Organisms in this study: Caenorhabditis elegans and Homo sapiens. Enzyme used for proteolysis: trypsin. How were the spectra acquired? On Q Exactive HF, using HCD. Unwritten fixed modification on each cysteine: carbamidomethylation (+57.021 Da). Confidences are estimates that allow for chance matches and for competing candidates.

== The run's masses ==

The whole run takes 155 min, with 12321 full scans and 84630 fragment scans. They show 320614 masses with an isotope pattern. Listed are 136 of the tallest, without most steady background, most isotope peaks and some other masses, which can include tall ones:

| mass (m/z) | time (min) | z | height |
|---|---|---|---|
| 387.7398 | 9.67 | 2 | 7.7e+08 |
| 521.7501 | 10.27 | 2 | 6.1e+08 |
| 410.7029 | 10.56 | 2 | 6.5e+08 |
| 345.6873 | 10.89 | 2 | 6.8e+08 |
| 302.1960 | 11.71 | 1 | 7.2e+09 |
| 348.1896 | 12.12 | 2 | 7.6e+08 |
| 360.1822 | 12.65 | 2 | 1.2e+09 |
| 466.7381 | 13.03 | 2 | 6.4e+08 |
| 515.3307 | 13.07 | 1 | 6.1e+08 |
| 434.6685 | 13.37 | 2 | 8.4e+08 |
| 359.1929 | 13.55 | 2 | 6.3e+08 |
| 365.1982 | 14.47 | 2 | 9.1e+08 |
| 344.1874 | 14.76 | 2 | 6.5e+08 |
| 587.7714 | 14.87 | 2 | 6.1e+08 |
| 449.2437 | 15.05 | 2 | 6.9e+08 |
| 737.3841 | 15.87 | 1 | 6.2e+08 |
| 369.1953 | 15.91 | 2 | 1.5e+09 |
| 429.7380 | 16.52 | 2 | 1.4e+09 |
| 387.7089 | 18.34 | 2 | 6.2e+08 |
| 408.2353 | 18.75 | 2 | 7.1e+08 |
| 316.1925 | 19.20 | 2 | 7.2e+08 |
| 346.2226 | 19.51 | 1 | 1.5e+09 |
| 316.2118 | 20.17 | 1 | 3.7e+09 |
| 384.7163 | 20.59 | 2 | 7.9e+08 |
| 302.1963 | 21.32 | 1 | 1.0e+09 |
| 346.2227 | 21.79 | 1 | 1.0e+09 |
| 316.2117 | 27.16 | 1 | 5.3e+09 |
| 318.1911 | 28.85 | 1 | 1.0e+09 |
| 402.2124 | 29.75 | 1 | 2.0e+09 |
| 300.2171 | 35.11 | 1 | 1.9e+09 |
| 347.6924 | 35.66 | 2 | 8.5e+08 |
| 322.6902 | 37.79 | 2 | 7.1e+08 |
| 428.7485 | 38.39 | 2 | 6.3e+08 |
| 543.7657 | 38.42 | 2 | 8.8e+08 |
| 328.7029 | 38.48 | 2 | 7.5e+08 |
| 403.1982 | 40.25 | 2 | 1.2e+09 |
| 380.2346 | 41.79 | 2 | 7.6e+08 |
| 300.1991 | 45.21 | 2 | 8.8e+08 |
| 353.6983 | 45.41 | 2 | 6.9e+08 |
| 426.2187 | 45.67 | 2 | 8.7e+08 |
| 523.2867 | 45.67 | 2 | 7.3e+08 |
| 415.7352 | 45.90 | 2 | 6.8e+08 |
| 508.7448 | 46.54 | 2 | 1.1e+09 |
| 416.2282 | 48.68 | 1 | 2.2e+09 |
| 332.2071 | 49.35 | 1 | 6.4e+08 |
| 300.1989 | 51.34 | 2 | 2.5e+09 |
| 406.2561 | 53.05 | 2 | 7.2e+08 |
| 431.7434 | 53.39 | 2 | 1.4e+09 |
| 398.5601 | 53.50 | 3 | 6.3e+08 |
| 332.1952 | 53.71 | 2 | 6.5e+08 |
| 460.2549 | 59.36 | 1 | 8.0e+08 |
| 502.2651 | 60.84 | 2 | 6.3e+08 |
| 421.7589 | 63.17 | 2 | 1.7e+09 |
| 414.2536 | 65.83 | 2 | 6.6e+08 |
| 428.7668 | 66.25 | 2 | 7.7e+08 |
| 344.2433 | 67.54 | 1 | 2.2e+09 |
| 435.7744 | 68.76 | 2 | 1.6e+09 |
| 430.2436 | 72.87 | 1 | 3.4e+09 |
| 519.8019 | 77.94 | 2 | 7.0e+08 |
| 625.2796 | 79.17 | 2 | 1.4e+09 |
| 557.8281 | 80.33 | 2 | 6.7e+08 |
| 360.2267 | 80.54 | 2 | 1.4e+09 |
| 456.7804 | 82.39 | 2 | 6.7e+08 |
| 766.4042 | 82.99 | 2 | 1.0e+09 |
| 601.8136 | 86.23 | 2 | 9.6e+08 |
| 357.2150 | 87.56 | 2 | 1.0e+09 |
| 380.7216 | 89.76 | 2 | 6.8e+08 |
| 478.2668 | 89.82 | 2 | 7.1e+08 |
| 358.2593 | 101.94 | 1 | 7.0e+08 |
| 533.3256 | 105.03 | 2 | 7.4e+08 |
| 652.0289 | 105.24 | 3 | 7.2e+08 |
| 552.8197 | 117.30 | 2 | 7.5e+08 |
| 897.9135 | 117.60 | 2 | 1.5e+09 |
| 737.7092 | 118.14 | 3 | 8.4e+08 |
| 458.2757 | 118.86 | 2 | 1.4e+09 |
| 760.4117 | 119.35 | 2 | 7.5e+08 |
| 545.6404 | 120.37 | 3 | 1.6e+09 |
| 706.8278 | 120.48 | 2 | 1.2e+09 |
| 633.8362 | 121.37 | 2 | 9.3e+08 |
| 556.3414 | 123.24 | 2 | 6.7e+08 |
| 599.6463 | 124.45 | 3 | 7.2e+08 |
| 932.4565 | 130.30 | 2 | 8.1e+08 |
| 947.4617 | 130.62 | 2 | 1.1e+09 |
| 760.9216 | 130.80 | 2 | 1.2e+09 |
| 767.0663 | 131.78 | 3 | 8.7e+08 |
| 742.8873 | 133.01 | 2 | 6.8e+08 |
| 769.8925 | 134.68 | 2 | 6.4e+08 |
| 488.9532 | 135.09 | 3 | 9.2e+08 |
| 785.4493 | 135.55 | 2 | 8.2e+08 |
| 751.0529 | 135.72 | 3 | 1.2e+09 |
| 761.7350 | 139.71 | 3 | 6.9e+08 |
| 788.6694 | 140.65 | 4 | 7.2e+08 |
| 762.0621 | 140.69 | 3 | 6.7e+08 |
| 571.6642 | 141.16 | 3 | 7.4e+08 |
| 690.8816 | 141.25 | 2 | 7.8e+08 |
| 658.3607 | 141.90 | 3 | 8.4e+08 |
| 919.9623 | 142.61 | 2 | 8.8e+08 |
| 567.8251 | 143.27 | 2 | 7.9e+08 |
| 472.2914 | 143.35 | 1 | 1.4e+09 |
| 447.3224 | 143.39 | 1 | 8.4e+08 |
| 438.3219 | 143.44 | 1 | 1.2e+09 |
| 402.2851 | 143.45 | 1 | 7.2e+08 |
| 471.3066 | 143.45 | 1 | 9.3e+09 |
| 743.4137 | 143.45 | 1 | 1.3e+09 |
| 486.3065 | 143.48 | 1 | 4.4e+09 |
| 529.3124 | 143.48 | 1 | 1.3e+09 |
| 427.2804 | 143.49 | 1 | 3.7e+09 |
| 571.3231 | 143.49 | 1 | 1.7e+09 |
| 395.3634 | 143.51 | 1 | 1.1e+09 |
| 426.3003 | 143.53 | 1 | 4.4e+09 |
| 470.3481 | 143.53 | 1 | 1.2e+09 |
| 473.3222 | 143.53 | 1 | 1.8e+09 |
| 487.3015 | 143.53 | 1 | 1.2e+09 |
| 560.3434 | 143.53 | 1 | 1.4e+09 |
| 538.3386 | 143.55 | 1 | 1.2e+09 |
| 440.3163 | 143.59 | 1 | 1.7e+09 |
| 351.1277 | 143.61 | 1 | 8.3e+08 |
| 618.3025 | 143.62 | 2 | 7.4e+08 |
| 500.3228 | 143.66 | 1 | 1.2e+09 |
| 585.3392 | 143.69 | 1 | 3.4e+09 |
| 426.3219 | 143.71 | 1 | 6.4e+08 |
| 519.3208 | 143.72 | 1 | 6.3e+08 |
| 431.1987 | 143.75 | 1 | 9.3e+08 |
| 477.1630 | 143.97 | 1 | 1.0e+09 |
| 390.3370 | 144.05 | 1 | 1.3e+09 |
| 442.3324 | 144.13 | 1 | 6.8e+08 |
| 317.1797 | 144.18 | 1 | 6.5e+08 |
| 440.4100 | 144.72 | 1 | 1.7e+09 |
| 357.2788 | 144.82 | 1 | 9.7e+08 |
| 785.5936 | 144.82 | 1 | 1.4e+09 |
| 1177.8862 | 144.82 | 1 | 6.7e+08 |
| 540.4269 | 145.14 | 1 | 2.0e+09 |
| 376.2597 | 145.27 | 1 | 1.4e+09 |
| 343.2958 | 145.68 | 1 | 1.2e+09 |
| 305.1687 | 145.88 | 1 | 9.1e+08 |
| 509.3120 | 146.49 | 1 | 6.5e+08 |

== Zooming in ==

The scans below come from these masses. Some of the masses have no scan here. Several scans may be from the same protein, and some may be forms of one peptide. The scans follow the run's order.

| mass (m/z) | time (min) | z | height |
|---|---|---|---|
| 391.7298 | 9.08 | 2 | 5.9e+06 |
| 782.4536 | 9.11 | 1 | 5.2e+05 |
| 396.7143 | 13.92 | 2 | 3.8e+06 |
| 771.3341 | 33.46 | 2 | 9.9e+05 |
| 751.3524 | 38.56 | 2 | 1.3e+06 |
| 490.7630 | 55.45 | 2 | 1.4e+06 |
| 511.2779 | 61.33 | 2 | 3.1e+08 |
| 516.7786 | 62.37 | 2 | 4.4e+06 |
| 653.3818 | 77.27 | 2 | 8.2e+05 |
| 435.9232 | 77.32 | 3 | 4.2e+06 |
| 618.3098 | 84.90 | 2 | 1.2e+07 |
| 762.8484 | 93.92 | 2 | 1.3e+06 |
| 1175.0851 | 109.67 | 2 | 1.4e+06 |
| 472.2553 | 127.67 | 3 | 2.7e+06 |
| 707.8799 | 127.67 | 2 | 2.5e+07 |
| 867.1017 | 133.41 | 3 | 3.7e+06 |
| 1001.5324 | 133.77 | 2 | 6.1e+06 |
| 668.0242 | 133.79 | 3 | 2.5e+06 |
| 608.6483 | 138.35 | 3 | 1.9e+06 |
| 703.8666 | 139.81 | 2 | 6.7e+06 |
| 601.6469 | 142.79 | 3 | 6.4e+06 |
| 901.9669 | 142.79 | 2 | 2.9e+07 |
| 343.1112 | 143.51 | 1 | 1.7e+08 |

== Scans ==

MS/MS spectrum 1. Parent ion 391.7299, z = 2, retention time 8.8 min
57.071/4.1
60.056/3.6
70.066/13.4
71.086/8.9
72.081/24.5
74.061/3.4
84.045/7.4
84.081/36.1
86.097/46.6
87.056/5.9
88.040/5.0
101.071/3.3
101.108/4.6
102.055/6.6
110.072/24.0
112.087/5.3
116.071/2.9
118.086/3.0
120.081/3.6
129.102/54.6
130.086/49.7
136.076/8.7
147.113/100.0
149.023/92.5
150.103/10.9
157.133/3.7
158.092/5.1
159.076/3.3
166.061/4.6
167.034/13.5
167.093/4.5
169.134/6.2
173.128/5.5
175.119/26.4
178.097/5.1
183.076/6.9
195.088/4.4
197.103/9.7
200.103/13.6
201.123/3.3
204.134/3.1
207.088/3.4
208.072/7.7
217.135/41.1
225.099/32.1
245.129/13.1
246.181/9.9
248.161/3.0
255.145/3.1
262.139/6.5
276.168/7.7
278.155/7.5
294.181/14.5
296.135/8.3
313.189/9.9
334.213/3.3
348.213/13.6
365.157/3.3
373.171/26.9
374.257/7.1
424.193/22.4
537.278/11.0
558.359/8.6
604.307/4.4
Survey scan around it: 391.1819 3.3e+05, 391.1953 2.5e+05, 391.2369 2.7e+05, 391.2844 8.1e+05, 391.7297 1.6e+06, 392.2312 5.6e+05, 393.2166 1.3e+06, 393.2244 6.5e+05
Candidate sequences:
#1 SHAQIVK (prob. 99%)
From: Basement membrane proteoglycan (unc-52, Q06561)
Explained peaks: [(147.113, "y(1)"), (246.181, "y(2)"), (558.359, "y(5)"), (348.213, "y(6)^2"), (225.099, "b(2)"), (296.135, "b(3)"), (424.193, "b(4)"), (537.278, "b(5)"), (129.102, "y(1)-H2O"), (130.086, "y(1)-NH3"), (207.088, "b(2)-H2O"), (197.103, "a(2)"), (313.189, "internal AQI"), (72.081, "immonium V"), (84.045, "immonium Q-NH3"), (84.081, "immonium K-NH3"), (86.097, "immonium L/I"), (101.071, "immonium Q"), (101.108, "immonium K"), (110.072, "immonium H")]

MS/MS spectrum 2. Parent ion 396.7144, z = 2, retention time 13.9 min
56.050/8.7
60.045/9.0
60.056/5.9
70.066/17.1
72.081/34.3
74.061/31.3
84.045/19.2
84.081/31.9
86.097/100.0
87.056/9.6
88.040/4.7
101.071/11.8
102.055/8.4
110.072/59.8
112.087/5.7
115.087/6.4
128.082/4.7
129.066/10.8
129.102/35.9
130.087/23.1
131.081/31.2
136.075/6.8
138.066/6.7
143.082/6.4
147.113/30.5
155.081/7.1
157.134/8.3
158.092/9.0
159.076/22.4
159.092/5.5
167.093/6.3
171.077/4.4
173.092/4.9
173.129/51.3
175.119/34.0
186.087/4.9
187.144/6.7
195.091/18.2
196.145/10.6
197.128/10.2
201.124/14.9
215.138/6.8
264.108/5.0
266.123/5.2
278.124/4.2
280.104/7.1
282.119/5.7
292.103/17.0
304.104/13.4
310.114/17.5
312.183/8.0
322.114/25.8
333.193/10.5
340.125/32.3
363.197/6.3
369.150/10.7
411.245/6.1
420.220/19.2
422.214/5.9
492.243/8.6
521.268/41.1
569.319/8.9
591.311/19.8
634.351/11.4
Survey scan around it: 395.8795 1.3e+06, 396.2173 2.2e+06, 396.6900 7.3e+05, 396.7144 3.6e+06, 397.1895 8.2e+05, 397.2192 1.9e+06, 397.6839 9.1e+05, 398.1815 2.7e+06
Candidate sequences:
#1 SAITSSAR (prob. 99%)
From: IBR domain-containing protein (CELE_Y58A7A.4, Q966A5)
Explained peaks: [(175.119, "y(1)"), (420.220, "y(4)"), (521.268, "y(5)"), (634.351, "y(6)"), (159.076, "b(2)"), (158.092, "y(1)-NH3"), (60.045, "a(1)"), (131.081, "a(2)"), (74.061, "immonium T"), (86.097, "immonium L/I"), (112.087, "immonium R-NH3")]

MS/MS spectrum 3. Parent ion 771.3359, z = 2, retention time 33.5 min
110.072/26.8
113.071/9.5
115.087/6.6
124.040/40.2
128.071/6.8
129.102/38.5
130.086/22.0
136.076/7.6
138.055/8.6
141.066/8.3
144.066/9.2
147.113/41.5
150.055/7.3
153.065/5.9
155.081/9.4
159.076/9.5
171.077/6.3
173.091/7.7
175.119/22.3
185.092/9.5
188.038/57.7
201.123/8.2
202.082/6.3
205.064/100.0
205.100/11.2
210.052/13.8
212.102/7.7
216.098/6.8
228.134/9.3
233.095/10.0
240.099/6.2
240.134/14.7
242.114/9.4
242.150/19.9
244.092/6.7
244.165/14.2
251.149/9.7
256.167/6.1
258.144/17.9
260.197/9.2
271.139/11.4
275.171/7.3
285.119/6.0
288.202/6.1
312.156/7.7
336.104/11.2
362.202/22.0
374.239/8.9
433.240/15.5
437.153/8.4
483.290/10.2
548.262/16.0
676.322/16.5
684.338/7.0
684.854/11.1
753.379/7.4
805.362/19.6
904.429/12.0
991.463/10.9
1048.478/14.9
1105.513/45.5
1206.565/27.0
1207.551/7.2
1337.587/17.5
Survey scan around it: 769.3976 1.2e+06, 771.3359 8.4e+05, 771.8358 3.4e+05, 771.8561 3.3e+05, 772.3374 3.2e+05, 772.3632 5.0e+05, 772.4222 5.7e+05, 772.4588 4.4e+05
Candidate sequences:
#1 GM[Oxidation]MTGGSVEQDASQK (prob. 99%)
From: Cystatin cpi-2 (cpi-2, G5ECM9)
Explained peaks: [(147.113, "y(1)"), (275.171, "y(2)"), (362.202, "y(3)"), (433.240, "y(4)"), (548.262, "y(5)"), (676.322, "y(6)"), (805.362, "y(7)"), (904.429, "y(8)"), (991.463, "y(9)"), (1048.478, "y(10)"), (1105.513, "y(11)"), (1206.565, "y(12)"), (1337.587, "y(13)"), (205.064, "b(2)"), (336.104, "b(3)"), (437.153, "b(4)"), (129.102, "y(1)-H2O"), (130.086, "y(1)-NH3"), (258.144, "y(2)-NH3"), (141.066, "b(2)-CH4SO"), (159.076, "internal TG"), (202.082, "internal GGS"), (205.100, "internal MT-CO"), (216.098, "internal SQ"), (233.095, "internal MT"), (244.092, "internal QD")]

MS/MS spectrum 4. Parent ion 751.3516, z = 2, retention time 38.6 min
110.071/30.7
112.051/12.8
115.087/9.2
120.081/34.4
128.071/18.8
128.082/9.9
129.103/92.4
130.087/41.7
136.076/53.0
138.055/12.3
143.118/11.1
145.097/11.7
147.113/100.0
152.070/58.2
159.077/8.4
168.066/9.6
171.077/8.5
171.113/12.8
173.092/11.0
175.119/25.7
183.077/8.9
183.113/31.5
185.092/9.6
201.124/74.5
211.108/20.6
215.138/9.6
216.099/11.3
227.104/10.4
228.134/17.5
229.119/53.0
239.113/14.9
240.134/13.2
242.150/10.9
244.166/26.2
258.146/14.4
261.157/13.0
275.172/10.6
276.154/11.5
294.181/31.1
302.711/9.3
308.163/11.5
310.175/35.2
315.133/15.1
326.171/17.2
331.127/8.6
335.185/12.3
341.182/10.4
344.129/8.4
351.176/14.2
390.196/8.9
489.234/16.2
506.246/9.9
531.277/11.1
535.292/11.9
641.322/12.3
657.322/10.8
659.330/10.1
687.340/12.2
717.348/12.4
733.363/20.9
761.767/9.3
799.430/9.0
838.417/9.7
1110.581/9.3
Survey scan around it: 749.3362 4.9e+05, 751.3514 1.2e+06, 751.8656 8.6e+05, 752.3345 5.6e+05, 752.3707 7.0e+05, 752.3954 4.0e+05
Candidate sequences: no reliable match

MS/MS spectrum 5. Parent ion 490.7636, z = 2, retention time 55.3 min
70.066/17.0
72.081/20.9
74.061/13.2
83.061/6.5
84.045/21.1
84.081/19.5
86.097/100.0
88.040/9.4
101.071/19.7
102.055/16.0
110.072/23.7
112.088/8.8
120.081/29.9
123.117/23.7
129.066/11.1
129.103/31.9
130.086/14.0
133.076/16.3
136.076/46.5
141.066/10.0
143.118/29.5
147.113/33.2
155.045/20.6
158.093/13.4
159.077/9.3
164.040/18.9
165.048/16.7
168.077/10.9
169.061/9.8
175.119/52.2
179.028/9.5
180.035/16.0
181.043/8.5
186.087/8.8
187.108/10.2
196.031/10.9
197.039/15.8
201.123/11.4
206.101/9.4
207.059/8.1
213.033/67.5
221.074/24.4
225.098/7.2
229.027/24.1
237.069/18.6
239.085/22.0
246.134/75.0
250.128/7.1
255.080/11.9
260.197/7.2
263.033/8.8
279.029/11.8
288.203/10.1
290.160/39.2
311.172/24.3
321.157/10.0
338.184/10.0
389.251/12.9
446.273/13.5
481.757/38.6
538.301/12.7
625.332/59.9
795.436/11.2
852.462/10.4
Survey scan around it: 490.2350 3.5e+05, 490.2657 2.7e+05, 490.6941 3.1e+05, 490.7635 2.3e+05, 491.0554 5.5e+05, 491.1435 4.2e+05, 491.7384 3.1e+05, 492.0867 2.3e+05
Candidate sequences:
#1 QGGISSIYR (prob. 99%)
From: Protein dif-1 (dif-1, Q27257)
Explained peaks: [(175.119, "y(1)"), (338.184, "y(2)"), (538.301, "y(4)"), (625.332, "y(5)"), (795.436, "y(7)"), (852.462, "y(8)"), (186.087, "b(2)"), (321.157, "y(2)-NH3"), (168.077, "b(2)-H2O"), (169.061, "b(2)-NH3"), (225.098, "b(3)-H2O"), (101.071, "a(1)"), (158.093, "a(2)"), (481.757, "precursor-H2O^2"), (84.045, "immonium Q-NH3"), (86.097, "immonium L/I"), (112.088, "immonium R-NH3"), (136.076, "immonium Y")]

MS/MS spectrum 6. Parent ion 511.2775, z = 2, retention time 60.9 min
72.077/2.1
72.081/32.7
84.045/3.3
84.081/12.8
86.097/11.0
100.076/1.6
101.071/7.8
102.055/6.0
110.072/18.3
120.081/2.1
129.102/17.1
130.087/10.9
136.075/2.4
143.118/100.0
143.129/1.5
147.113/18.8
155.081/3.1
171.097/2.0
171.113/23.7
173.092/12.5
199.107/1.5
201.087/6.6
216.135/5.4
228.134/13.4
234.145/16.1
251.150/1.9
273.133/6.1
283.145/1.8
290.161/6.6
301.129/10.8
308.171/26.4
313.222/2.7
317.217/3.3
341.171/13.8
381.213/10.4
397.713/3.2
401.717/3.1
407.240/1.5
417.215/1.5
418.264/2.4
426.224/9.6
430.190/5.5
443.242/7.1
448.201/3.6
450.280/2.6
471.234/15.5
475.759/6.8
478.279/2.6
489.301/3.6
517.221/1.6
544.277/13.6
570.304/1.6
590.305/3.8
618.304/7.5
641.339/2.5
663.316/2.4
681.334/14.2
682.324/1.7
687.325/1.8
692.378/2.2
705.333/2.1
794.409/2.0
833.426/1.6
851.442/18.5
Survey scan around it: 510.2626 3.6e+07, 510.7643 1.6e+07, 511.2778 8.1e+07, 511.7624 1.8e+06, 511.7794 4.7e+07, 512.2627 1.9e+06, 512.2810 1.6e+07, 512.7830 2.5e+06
Candidate sequences: no reliable match

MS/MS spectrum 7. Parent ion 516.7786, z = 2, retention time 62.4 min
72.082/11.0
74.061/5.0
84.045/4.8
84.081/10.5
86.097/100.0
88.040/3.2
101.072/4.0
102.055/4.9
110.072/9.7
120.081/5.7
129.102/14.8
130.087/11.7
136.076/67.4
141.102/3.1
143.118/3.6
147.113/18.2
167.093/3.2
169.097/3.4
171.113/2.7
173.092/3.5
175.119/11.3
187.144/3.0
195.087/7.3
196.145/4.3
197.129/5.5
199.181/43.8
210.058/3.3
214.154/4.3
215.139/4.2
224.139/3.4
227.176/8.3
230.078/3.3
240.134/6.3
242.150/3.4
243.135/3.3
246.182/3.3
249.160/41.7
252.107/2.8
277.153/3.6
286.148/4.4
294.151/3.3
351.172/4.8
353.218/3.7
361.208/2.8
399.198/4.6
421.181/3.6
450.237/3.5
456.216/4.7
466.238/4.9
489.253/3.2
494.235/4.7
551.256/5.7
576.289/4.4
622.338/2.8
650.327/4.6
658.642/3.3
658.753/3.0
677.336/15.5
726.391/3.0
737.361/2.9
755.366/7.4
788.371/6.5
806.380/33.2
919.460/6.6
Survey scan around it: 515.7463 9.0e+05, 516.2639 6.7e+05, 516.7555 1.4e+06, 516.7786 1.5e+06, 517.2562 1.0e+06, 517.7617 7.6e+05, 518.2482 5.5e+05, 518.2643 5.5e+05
Candidate sequences:
#1 IIETSWQR (prob. 99%)
From: Basement membrane proteoglycan (unc-52, Q06561)
Explained peaks: [(175.119, "y(1)"), (489.253, "y(3)"), (576.289, "y(4)"), (677.336, "y(5)"), (806.380, "y(6)"), (919.460, "y(7)"), (227.176, "b(2)"), (286.148, "y(2)-NH3"), (788.371, "y(6)-H2O"), (199.181, "a(2)"), (74.061, "immonium T"), (84.045, "immonium E-H2O"), (86.097, "immonium L/I"), (101.072, "immonium Q"), (102.055, "immonium E")]

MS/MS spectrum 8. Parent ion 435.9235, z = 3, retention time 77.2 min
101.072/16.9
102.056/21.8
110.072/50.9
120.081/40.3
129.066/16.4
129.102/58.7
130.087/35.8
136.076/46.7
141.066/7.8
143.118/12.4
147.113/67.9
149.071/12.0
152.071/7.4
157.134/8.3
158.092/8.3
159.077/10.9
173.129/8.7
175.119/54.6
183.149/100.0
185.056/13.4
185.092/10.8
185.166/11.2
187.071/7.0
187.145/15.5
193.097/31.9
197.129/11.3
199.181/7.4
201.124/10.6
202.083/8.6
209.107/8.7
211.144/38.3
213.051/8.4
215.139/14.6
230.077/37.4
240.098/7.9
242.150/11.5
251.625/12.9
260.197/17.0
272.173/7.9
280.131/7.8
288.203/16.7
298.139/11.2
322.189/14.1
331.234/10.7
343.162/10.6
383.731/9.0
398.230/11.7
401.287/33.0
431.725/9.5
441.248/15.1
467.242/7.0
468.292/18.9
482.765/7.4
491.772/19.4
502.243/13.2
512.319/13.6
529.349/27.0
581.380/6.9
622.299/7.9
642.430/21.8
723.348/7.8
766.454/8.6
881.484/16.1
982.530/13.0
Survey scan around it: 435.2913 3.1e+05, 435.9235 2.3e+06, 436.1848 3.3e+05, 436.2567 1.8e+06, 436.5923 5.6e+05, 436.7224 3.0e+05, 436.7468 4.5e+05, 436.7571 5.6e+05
Candidate sequences:
#1 IPLTN[Deamidated]GQIHAIK (prob. 99%)
From: Rhomboid-related protein 1 (rom-1, Q19821)
Explained peaks: [(147.113, "y(1)"), (260.197, "y(2)"), (331.234, "y(3)"), (468.292, "y(4)"), (581.380, "y(5)"), (766.454, "y(7)"), (383.731, "y(7)^2"), (881.484, "y(8)"), (441.248, "y(8)^2"), (982.530, "y(9)"), (491.772, "y(9)^2"), (398.230, "y(11)^3"), (211.144, "b(2)"), (129.102, "y(1)-H2O"), (130.087, "y(1)-NH3"), (482.765, "y(9)-H2O^2"), (183.149, "a(2)"), (322.189, "internal IHA"), (101.072, "immonium Q"), (110.072, "immonium H")]

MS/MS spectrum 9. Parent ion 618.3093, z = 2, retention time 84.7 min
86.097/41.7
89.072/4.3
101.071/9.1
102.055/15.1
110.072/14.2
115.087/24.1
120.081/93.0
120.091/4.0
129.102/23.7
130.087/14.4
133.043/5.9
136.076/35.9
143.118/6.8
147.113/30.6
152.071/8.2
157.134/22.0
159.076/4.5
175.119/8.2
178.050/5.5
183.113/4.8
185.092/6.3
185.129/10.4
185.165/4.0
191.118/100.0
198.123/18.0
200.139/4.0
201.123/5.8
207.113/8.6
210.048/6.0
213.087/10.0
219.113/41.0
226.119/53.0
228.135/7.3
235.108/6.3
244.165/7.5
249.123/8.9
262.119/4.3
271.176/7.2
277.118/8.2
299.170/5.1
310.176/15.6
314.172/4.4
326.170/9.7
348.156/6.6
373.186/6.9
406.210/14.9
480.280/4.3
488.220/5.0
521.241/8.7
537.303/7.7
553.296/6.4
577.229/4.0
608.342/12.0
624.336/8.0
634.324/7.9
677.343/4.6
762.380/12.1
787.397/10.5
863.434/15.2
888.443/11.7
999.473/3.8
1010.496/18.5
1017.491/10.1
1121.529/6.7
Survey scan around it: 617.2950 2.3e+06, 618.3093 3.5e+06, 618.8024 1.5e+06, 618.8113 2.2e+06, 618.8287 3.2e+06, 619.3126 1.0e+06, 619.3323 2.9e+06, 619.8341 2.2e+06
Candidate sequences:
#1 PQFTGALDCVK (prob. 99%)
From: Protein dif-1 (dif-1, Q27257)
Explained peaks: [(147.113, "y(1)"), (406.210, "y(3)"), (521.241, "y(4)"), (634.324, "y(5)"), (762.380, "y(7)"), (863.434, "y(8)"), (1010.496, "y(9)"), (226.119, "b(2)"), (373.186, "b(3)"), (129.102, "y(1)-H2O"), (130.087, "y(1)-NH3"), (1121.529, "y(10)-NH3"), (198.123, "a(2)"), (488.220, "internal LDCV"), (86.097, "immonium L/I"), (101.071, "immonium Q"), (120.081, "immonium F"), (133.043, "immonium C(cam)")]

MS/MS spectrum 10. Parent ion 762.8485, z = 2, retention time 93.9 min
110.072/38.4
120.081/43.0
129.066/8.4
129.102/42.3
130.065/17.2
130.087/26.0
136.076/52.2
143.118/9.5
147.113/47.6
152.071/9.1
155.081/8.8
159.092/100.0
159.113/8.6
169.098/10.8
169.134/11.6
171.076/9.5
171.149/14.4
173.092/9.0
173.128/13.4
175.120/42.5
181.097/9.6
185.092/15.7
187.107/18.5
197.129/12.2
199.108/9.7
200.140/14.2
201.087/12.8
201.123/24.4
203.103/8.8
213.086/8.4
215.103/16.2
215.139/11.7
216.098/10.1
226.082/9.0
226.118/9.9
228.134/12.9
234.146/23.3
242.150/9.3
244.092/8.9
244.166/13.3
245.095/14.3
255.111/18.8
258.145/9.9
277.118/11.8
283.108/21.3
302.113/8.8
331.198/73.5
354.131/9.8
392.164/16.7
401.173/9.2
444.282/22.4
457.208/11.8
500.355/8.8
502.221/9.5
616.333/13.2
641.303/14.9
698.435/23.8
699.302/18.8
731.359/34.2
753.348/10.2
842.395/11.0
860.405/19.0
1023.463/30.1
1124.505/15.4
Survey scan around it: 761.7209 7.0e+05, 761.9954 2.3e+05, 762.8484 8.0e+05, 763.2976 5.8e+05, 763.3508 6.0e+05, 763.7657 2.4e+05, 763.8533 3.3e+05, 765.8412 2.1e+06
Candidate sequences:
#1 VDWTYEN[Deamidated]GDLPSK (prob. 99%)
From: Basement membrane proteoglycan (unc-52, Q06561)
Explained peaks: [(147.113, "y(1)"), (234.146, "y(2)"), (331.198, "y(3)"), (444.282, "y(4)"), (616.333, "y(6)"), (731.359, "y(7)"), (860.405, "y(8)"), (1023.463, "y(9)"), (1124.505, "y(10)"), (215.103, "b(2)"), (129.102, "y(1)-H2O"), (130.087, "y(1)-NH3"), (842.395, "y(8)-H2O"), (187.107, "a(2)"), (185.092, "internal PS"), (302.113, "internal DW"), (136.076, "immonium Y"), (159.092, "immonium W")]

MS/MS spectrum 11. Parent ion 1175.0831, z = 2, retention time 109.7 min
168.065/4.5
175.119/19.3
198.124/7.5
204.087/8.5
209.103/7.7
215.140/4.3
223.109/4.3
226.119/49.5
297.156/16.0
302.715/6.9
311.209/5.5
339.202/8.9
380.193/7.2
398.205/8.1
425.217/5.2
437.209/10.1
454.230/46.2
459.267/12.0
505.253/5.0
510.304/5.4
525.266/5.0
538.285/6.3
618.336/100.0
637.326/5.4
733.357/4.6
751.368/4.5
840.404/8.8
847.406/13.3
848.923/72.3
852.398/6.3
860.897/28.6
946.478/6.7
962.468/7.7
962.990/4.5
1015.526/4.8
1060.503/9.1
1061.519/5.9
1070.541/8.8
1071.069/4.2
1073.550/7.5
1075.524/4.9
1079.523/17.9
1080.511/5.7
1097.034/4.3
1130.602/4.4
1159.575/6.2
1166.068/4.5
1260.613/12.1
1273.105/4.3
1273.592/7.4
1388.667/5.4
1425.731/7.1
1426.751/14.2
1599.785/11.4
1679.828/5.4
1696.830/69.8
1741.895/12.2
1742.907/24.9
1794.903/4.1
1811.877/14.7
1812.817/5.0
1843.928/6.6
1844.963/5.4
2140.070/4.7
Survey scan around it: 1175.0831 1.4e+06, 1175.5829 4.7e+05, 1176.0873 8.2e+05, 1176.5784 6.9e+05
Candidate sequences:
#1 GAAPQIDPPNQTVNVNDPAQFR (prob. 99%)
From: Basement membrane proteoglycan (unc-52, Q06561)
Explained peaks: [(175.119, "y(1)"), (618.336, "y(5)"), (733.357, "y(6)"), (847.406, "y(7)"), (946.478, "y(8)"), (1060.503, "y(9)"), (1159.575, "y(10)"), (1260.613, "y(11)"), (1388.667, "y(12)"), (1599.785, "y(14)"), (1696.830, "y(15)"), (848.923, "y(15)^2"), (1811.877, "y(16)"), (962.990, "y(17)^2"), (1075.524, "y(19)^2"), (297.156, "b(4)"), (425.217, "b(5)"), (1679.828, "y(15)-NH3"), (840.404, "y(15)-NH3^2"), (1166.068, "precursor-H2O^2"), (198.124, "internal PQ-CO"), (226.119, "internal PQ"), (339.202, "internal PQI"), (454.230, "internal PQID"), (637.326, "internal PPNQTV")]

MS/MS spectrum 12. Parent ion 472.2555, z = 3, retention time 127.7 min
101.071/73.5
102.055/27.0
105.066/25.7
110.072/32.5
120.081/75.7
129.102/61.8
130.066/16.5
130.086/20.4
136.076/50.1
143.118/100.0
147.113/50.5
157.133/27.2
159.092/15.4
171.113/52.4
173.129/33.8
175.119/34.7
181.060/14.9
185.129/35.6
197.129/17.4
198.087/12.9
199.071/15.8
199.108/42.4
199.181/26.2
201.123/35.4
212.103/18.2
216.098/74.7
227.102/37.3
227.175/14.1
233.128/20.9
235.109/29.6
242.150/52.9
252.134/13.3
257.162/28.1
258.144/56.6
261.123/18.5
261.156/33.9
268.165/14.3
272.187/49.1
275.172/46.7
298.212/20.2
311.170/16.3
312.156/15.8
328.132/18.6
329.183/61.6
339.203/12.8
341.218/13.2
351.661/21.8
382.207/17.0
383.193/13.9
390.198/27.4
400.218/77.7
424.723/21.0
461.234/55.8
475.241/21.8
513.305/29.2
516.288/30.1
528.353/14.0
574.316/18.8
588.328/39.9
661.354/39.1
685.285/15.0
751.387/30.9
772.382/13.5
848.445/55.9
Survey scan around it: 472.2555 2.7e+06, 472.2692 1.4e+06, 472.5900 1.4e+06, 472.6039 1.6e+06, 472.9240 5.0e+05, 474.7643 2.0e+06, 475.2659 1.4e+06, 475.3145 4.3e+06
Candidate sequences:
#1 AVAVPEPYINWR (prob. 99%)
From: Basement membrane proteoglycan (unc-52, Q06561)
Explained peaks: [(175.119, "y(1)"), (475.241, "y(3)"), (588.328, "y(4)"), (751.387, "y(5)"), (848.445, "y(6)"), (424.723, "y(6)^2"), (171.113, "b(2)"), (242.150, "b(3)"), (341.218, "b(4)"), (143.118, "a(2)"), (268.165, "internal AVP"), (102.055, "immonium E"), (136.076, "immonium Y"), (159.092, "immonium W")]
Another precursor seems to contribute: SQLAIIQSLADQK (3+), giving y(1) 147.113, b(2) 216.098, y(2) 275.172, b(3) 329.183, y(3) 390.198, b(4) 400.218, y(4) 461.234, b(5) 513.305, y(5) 574.316, y(6) 661.354

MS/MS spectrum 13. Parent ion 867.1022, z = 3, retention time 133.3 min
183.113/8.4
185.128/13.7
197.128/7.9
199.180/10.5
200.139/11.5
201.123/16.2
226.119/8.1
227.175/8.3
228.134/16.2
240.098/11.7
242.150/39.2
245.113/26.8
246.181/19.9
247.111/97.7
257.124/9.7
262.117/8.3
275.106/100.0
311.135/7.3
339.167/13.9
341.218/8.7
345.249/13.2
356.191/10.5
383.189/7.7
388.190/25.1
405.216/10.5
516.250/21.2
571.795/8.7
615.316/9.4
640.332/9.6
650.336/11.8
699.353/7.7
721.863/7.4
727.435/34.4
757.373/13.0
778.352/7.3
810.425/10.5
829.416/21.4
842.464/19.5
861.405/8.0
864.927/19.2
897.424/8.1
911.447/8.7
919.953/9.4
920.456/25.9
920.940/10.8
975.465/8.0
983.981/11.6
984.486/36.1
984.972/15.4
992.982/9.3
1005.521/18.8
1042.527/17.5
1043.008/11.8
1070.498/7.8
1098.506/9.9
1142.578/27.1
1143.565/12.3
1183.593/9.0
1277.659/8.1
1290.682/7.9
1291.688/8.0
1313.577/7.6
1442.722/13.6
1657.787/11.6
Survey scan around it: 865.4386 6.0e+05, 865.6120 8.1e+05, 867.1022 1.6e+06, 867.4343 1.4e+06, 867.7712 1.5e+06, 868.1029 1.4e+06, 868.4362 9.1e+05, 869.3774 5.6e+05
Candidate sequences: none found

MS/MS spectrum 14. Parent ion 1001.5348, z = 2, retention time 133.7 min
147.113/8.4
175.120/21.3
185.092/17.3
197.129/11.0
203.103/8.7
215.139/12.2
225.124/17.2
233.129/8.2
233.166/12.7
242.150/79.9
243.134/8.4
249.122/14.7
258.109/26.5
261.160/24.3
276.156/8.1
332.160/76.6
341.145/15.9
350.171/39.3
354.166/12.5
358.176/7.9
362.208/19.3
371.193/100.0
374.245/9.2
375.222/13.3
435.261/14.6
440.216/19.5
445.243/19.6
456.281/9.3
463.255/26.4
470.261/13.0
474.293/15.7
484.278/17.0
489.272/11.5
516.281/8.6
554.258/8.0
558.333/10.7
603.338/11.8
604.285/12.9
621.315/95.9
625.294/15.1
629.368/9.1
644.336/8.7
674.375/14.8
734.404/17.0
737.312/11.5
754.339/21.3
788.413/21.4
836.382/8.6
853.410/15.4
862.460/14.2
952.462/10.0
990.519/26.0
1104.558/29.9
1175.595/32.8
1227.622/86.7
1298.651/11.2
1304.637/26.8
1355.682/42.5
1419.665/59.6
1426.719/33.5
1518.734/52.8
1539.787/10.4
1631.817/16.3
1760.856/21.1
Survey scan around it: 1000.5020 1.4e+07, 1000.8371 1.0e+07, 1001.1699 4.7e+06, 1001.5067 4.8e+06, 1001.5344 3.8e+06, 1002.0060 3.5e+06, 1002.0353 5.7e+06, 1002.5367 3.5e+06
Candidate sequences:
#1 TTFLLAGAPENVNAEVVEK (prob. 99%)
From: IBR domain-containing protein (CELE_Y58A7A.4, Q966A5)
Explained peaks: [(147.113, "y(1)"), (276.156, "y(2)"), (375.222, "y(3)"), (474.293, "y(4)"), (603.338, "y(5)"), (674.375, "y(6)"), (788.413, "y(7)"), (1227.622, "y(11)"), (1298.651, "y(12)"), (1355.682, "y(13)"), (1426.719, "y(14)"), (203.103, "b(2)"), (350.171, "b(3)"), (463.255, "b(4)"), (456.281, "y(4)-H2O"), (185.092, "b(2)-H2O"), (332.160, "b(3)-H2O"), (445.243, "b(4)-H2O"), (558.333, "b(5)-H2O"), (629.368, "b(6)-H2O"), (435.261, "a(4)"), (242.150, "internal LAG"), (341.145, "internal PEN"), (362.208, "internal TFL"), (374.245, "internal FLL"), (440.216, "internal PENV"), (554.258, "internal PENVN"), (625.294, "internal PENVNA")]

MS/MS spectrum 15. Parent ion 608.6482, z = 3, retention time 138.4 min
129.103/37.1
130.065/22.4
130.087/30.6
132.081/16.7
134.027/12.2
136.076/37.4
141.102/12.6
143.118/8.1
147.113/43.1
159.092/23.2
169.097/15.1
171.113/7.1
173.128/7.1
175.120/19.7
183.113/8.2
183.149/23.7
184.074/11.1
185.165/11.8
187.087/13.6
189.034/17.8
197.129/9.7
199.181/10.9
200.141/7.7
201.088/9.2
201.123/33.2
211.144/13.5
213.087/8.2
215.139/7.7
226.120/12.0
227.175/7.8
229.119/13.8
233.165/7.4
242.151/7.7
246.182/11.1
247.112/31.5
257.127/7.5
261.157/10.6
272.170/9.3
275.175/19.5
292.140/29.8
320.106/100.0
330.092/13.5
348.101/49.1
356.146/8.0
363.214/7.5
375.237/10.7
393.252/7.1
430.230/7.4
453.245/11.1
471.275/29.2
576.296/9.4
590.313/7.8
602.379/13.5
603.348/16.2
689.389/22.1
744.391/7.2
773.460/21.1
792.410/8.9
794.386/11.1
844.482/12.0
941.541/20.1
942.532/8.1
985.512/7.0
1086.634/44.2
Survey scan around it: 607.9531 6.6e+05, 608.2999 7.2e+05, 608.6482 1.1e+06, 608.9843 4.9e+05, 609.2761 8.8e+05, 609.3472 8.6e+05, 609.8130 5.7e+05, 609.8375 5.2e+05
Candidate sequences:
#1 CWVPGHPNIQLQFVK selected as M+1 (prob. 45%)
#2 CWVPGHPN[Deamidated]IQLQFVK (prob. 10%)
#3 something else (prob. 45%)
From: Basement membrane proteoglycan (unc-52, Q06561), if the peptide is right
Explained peaks for the first candidate: [(147.113, "y(1)"), (246.182, "y(2)"), (393.252, "y(3)"), (197.129, "y(3)^2"), (261.157, "y(4)^2"), (1086.634, "y(9)"), (689.389, "y(12)^2"), (129.103, "y(1)-H2O"), (130.087, "y(1)-NH3"), (375.237, "y(3)-H2O"), (159.092, "immonium W")]

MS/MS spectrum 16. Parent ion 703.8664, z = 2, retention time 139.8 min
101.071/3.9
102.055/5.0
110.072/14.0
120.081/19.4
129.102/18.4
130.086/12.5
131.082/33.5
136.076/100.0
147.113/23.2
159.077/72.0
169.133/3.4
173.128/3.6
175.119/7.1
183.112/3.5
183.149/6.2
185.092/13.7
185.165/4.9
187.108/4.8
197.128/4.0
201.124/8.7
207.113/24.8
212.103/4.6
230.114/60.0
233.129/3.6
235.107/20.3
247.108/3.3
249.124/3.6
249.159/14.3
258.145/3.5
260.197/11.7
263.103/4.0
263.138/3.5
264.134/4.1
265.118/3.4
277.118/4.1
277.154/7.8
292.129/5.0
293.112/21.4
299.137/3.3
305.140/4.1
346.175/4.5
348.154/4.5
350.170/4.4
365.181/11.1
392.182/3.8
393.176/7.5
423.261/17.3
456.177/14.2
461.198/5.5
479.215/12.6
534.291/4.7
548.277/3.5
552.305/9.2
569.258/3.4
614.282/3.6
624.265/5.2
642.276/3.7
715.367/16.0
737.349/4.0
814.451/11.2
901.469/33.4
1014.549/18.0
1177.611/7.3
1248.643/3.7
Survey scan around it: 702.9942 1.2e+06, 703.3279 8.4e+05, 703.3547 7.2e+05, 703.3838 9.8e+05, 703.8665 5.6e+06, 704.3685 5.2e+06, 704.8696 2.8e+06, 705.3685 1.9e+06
Candidate sequences:
#1 SAAYLSVYEYLK (prob. 99%)
From: Protein dif-1 (dif-1, Q27257)
Explained peaks: [(147.113, "y(1)"), (260.197, "y(2)"), (423.261, "y(3)"), (552.305, "y(4)"), (715.367, "y(5)"), (901.469, "y(7)"), (1014.549, "y(8)"), (1177.611, "y(9)"), (1248.643, "y(10)"), (159.077, "b(2)"), (230.114, "b(3)"), (393.176, "b(4)"), (129.102, "y(1)-H2O"), (130.086, "y(1)-NH3"), (534.291, "y(4)-H2O"), (212.103, "b(3)-H2O"), (131.082, "a(2)"), (365.181, "a(4)"), (173.128, "internal LS-CO"), (183.112, "internal LS-H2O"), (187.108, "internal SV"), (201.124, "internal LS"), (207.113, "internal AY-CO"), (235.107, "internal AY"), (249.159, "internal YL-CO"), (263.138, "internal VY"), (265.118, "internal YE-CO"), (277.154, "internal YL"), (293.112, "internal YE"), (350.170, "internal SVY"), (392.182, "internal VYE"), (456.177, "internal YEY"), (479.215, "internal SVYE"), (569.258, "internal YEYL"), (102.055, "immonium E"), (136.076, "immonium Y")]

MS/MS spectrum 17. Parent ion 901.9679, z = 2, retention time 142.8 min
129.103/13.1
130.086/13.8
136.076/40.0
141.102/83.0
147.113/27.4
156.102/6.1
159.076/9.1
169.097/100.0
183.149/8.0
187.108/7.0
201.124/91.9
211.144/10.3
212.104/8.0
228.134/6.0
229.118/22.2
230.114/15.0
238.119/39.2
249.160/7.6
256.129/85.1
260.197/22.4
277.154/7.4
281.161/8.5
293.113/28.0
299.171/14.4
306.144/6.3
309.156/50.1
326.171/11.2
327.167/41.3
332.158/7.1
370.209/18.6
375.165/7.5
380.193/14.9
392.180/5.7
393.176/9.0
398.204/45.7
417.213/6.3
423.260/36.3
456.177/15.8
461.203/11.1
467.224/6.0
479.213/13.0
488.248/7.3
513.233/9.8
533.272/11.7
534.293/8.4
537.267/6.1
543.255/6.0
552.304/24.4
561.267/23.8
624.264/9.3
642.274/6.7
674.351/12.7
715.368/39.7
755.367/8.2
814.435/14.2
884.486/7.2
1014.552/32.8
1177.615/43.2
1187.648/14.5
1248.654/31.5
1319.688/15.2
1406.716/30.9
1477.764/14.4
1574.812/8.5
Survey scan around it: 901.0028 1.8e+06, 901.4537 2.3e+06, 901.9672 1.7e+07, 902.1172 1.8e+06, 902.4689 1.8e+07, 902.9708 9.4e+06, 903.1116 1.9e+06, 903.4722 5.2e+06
Compared with scan 16, this peptide measures about 396.20 Da heavier. Shared peaks include that scan's y(1), y(2), y(3), y(4), y(5), y(8), y(9) and y(10).
Candidate sequences:
#1 DIPASAAYLSVYEYLK (prob. 99%)
From: Protein dif-1 (dif-1, Q27257)
Explained peaks: [(147.113, "y(1)"), (260.197, "y(2)"), (423.260, "y(3)"), (552.304, "y(4)"), (715.368, "y(5)"), (814.435, "y(6)"), (1014.552, "y(8)"), (1177.615, "y(9)"), (1248.654, "y(10)"), (1319.688, "y(11)"), (1406.716, "y(12)"), (1477.764, "y(13)"), (1574.812, "y(14)"), (229.118, "b(2)"), (326.171, "b(3)"), (129.103, "y(1)-H2O"), (130.086, "y(1)-NH3"), (534.293, "y(4)-H2O"), (537.267, "b(6)-H2O"), (201.124, "a(2)"), (212.104, "internal ASA-H2O"), (230.114, "internal ASA"), (238.119, "internal PAS-H2O"), (256.129, "internal PAS"), (306.144, "internal AAY"), (327.167, "internal PASA"), (392.180, "internal VYE"), (393.176, "internal SAAY"), (398.204, "internal PASAA"), (456.177, "internal YEY"), (479.213, "internal SVYE"), (561.267, "internal PASAAY"), (136.076, "immonium Y")]

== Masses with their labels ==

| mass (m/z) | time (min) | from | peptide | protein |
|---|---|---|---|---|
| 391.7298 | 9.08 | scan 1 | SHAQIVK | unc-52 |
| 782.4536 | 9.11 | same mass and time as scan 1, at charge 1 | SHAQIVK | unc-52 |
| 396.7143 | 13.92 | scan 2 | SAITSSAR | IBR domain-containing protein (Q966A5) |
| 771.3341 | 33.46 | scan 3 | GM[Oxidation]MTGGSVEQDASQK | cpi-2 |
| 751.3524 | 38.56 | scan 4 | unknown | - |
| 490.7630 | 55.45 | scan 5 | QGGISSIYR | dif-1 |
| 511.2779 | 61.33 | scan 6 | unknown | - |
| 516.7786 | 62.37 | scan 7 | IIETSWQR | unc-52 |
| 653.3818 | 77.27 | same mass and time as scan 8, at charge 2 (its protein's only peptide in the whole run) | IPLTN[Deamidated]GQIHAIK | rom-1 (rests on one peptide) |
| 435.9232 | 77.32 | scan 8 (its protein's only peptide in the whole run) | IPLTN[Deamidated]GQIHAIK | rom-1 (rests on one peptide) |
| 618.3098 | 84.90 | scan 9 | PQFTGALDCVK | dif-1 |
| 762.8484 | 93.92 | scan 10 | VDWTYEN[Deamidated]GDLPSK | unc-52 |
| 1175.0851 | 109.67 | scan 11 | GAAPQIDPPNQTVNVNDPAQFR | unc-52 |
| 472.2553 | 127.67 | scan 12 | AVAVPEPYINWR | unc-52 |
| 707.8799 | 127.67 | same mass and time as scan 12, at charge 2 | AVAVPEPYINWR | unc-52 |
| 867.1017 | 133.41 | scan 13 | unknown | - |
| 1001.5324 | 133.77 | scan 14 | TTFLLAGAPENVNAEVVEK | IBR domain-containing protein (Q966A5) |
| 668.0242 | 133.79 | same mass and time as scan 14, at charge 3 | TTFLLAGAPENVNAEVVEK | IBR domain-containing protein (Q966A5) |
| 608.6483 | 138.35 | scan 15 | CWVPGHPNIQLQFVK selected as M+1 (only a guess) | unc-52, if the peptide is right |
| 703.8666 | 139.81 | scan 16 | SAAYLSVYEYLK | dif-1 |
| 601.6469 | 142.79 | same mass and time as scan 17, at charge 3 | DIPASAAYLSVYEYLK | dif-1 |
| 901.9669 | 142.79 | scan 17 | DIPASAAYLSVYEYLK | dif-1 |
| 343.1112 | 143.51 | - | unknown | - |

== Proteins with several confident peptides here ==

- Scans 1, 7, 10, 11 and 12: 5 peptides of Basement membrane proteoglycan (unc-52, Q06561). These scans cover residues 295-306, 856-863, 1413-1434, 2267-2273 and 2294-2306 of its 3375 residues. Scan 15 may belong here too.
- Scans 2 and 14: 2 peptides of IBR domain-containing protein (CELE_Y58A7A.4, Q966A5). These scans cover residues 120-138 and 174-181 of its 904 residues.
- Scans 5, 9, 16 and 17: 4 peptides of Protein dif-1 (dif-1, Q27257). These scans cover residues 44-54, 159-167 and 176-191 of its 312 residues.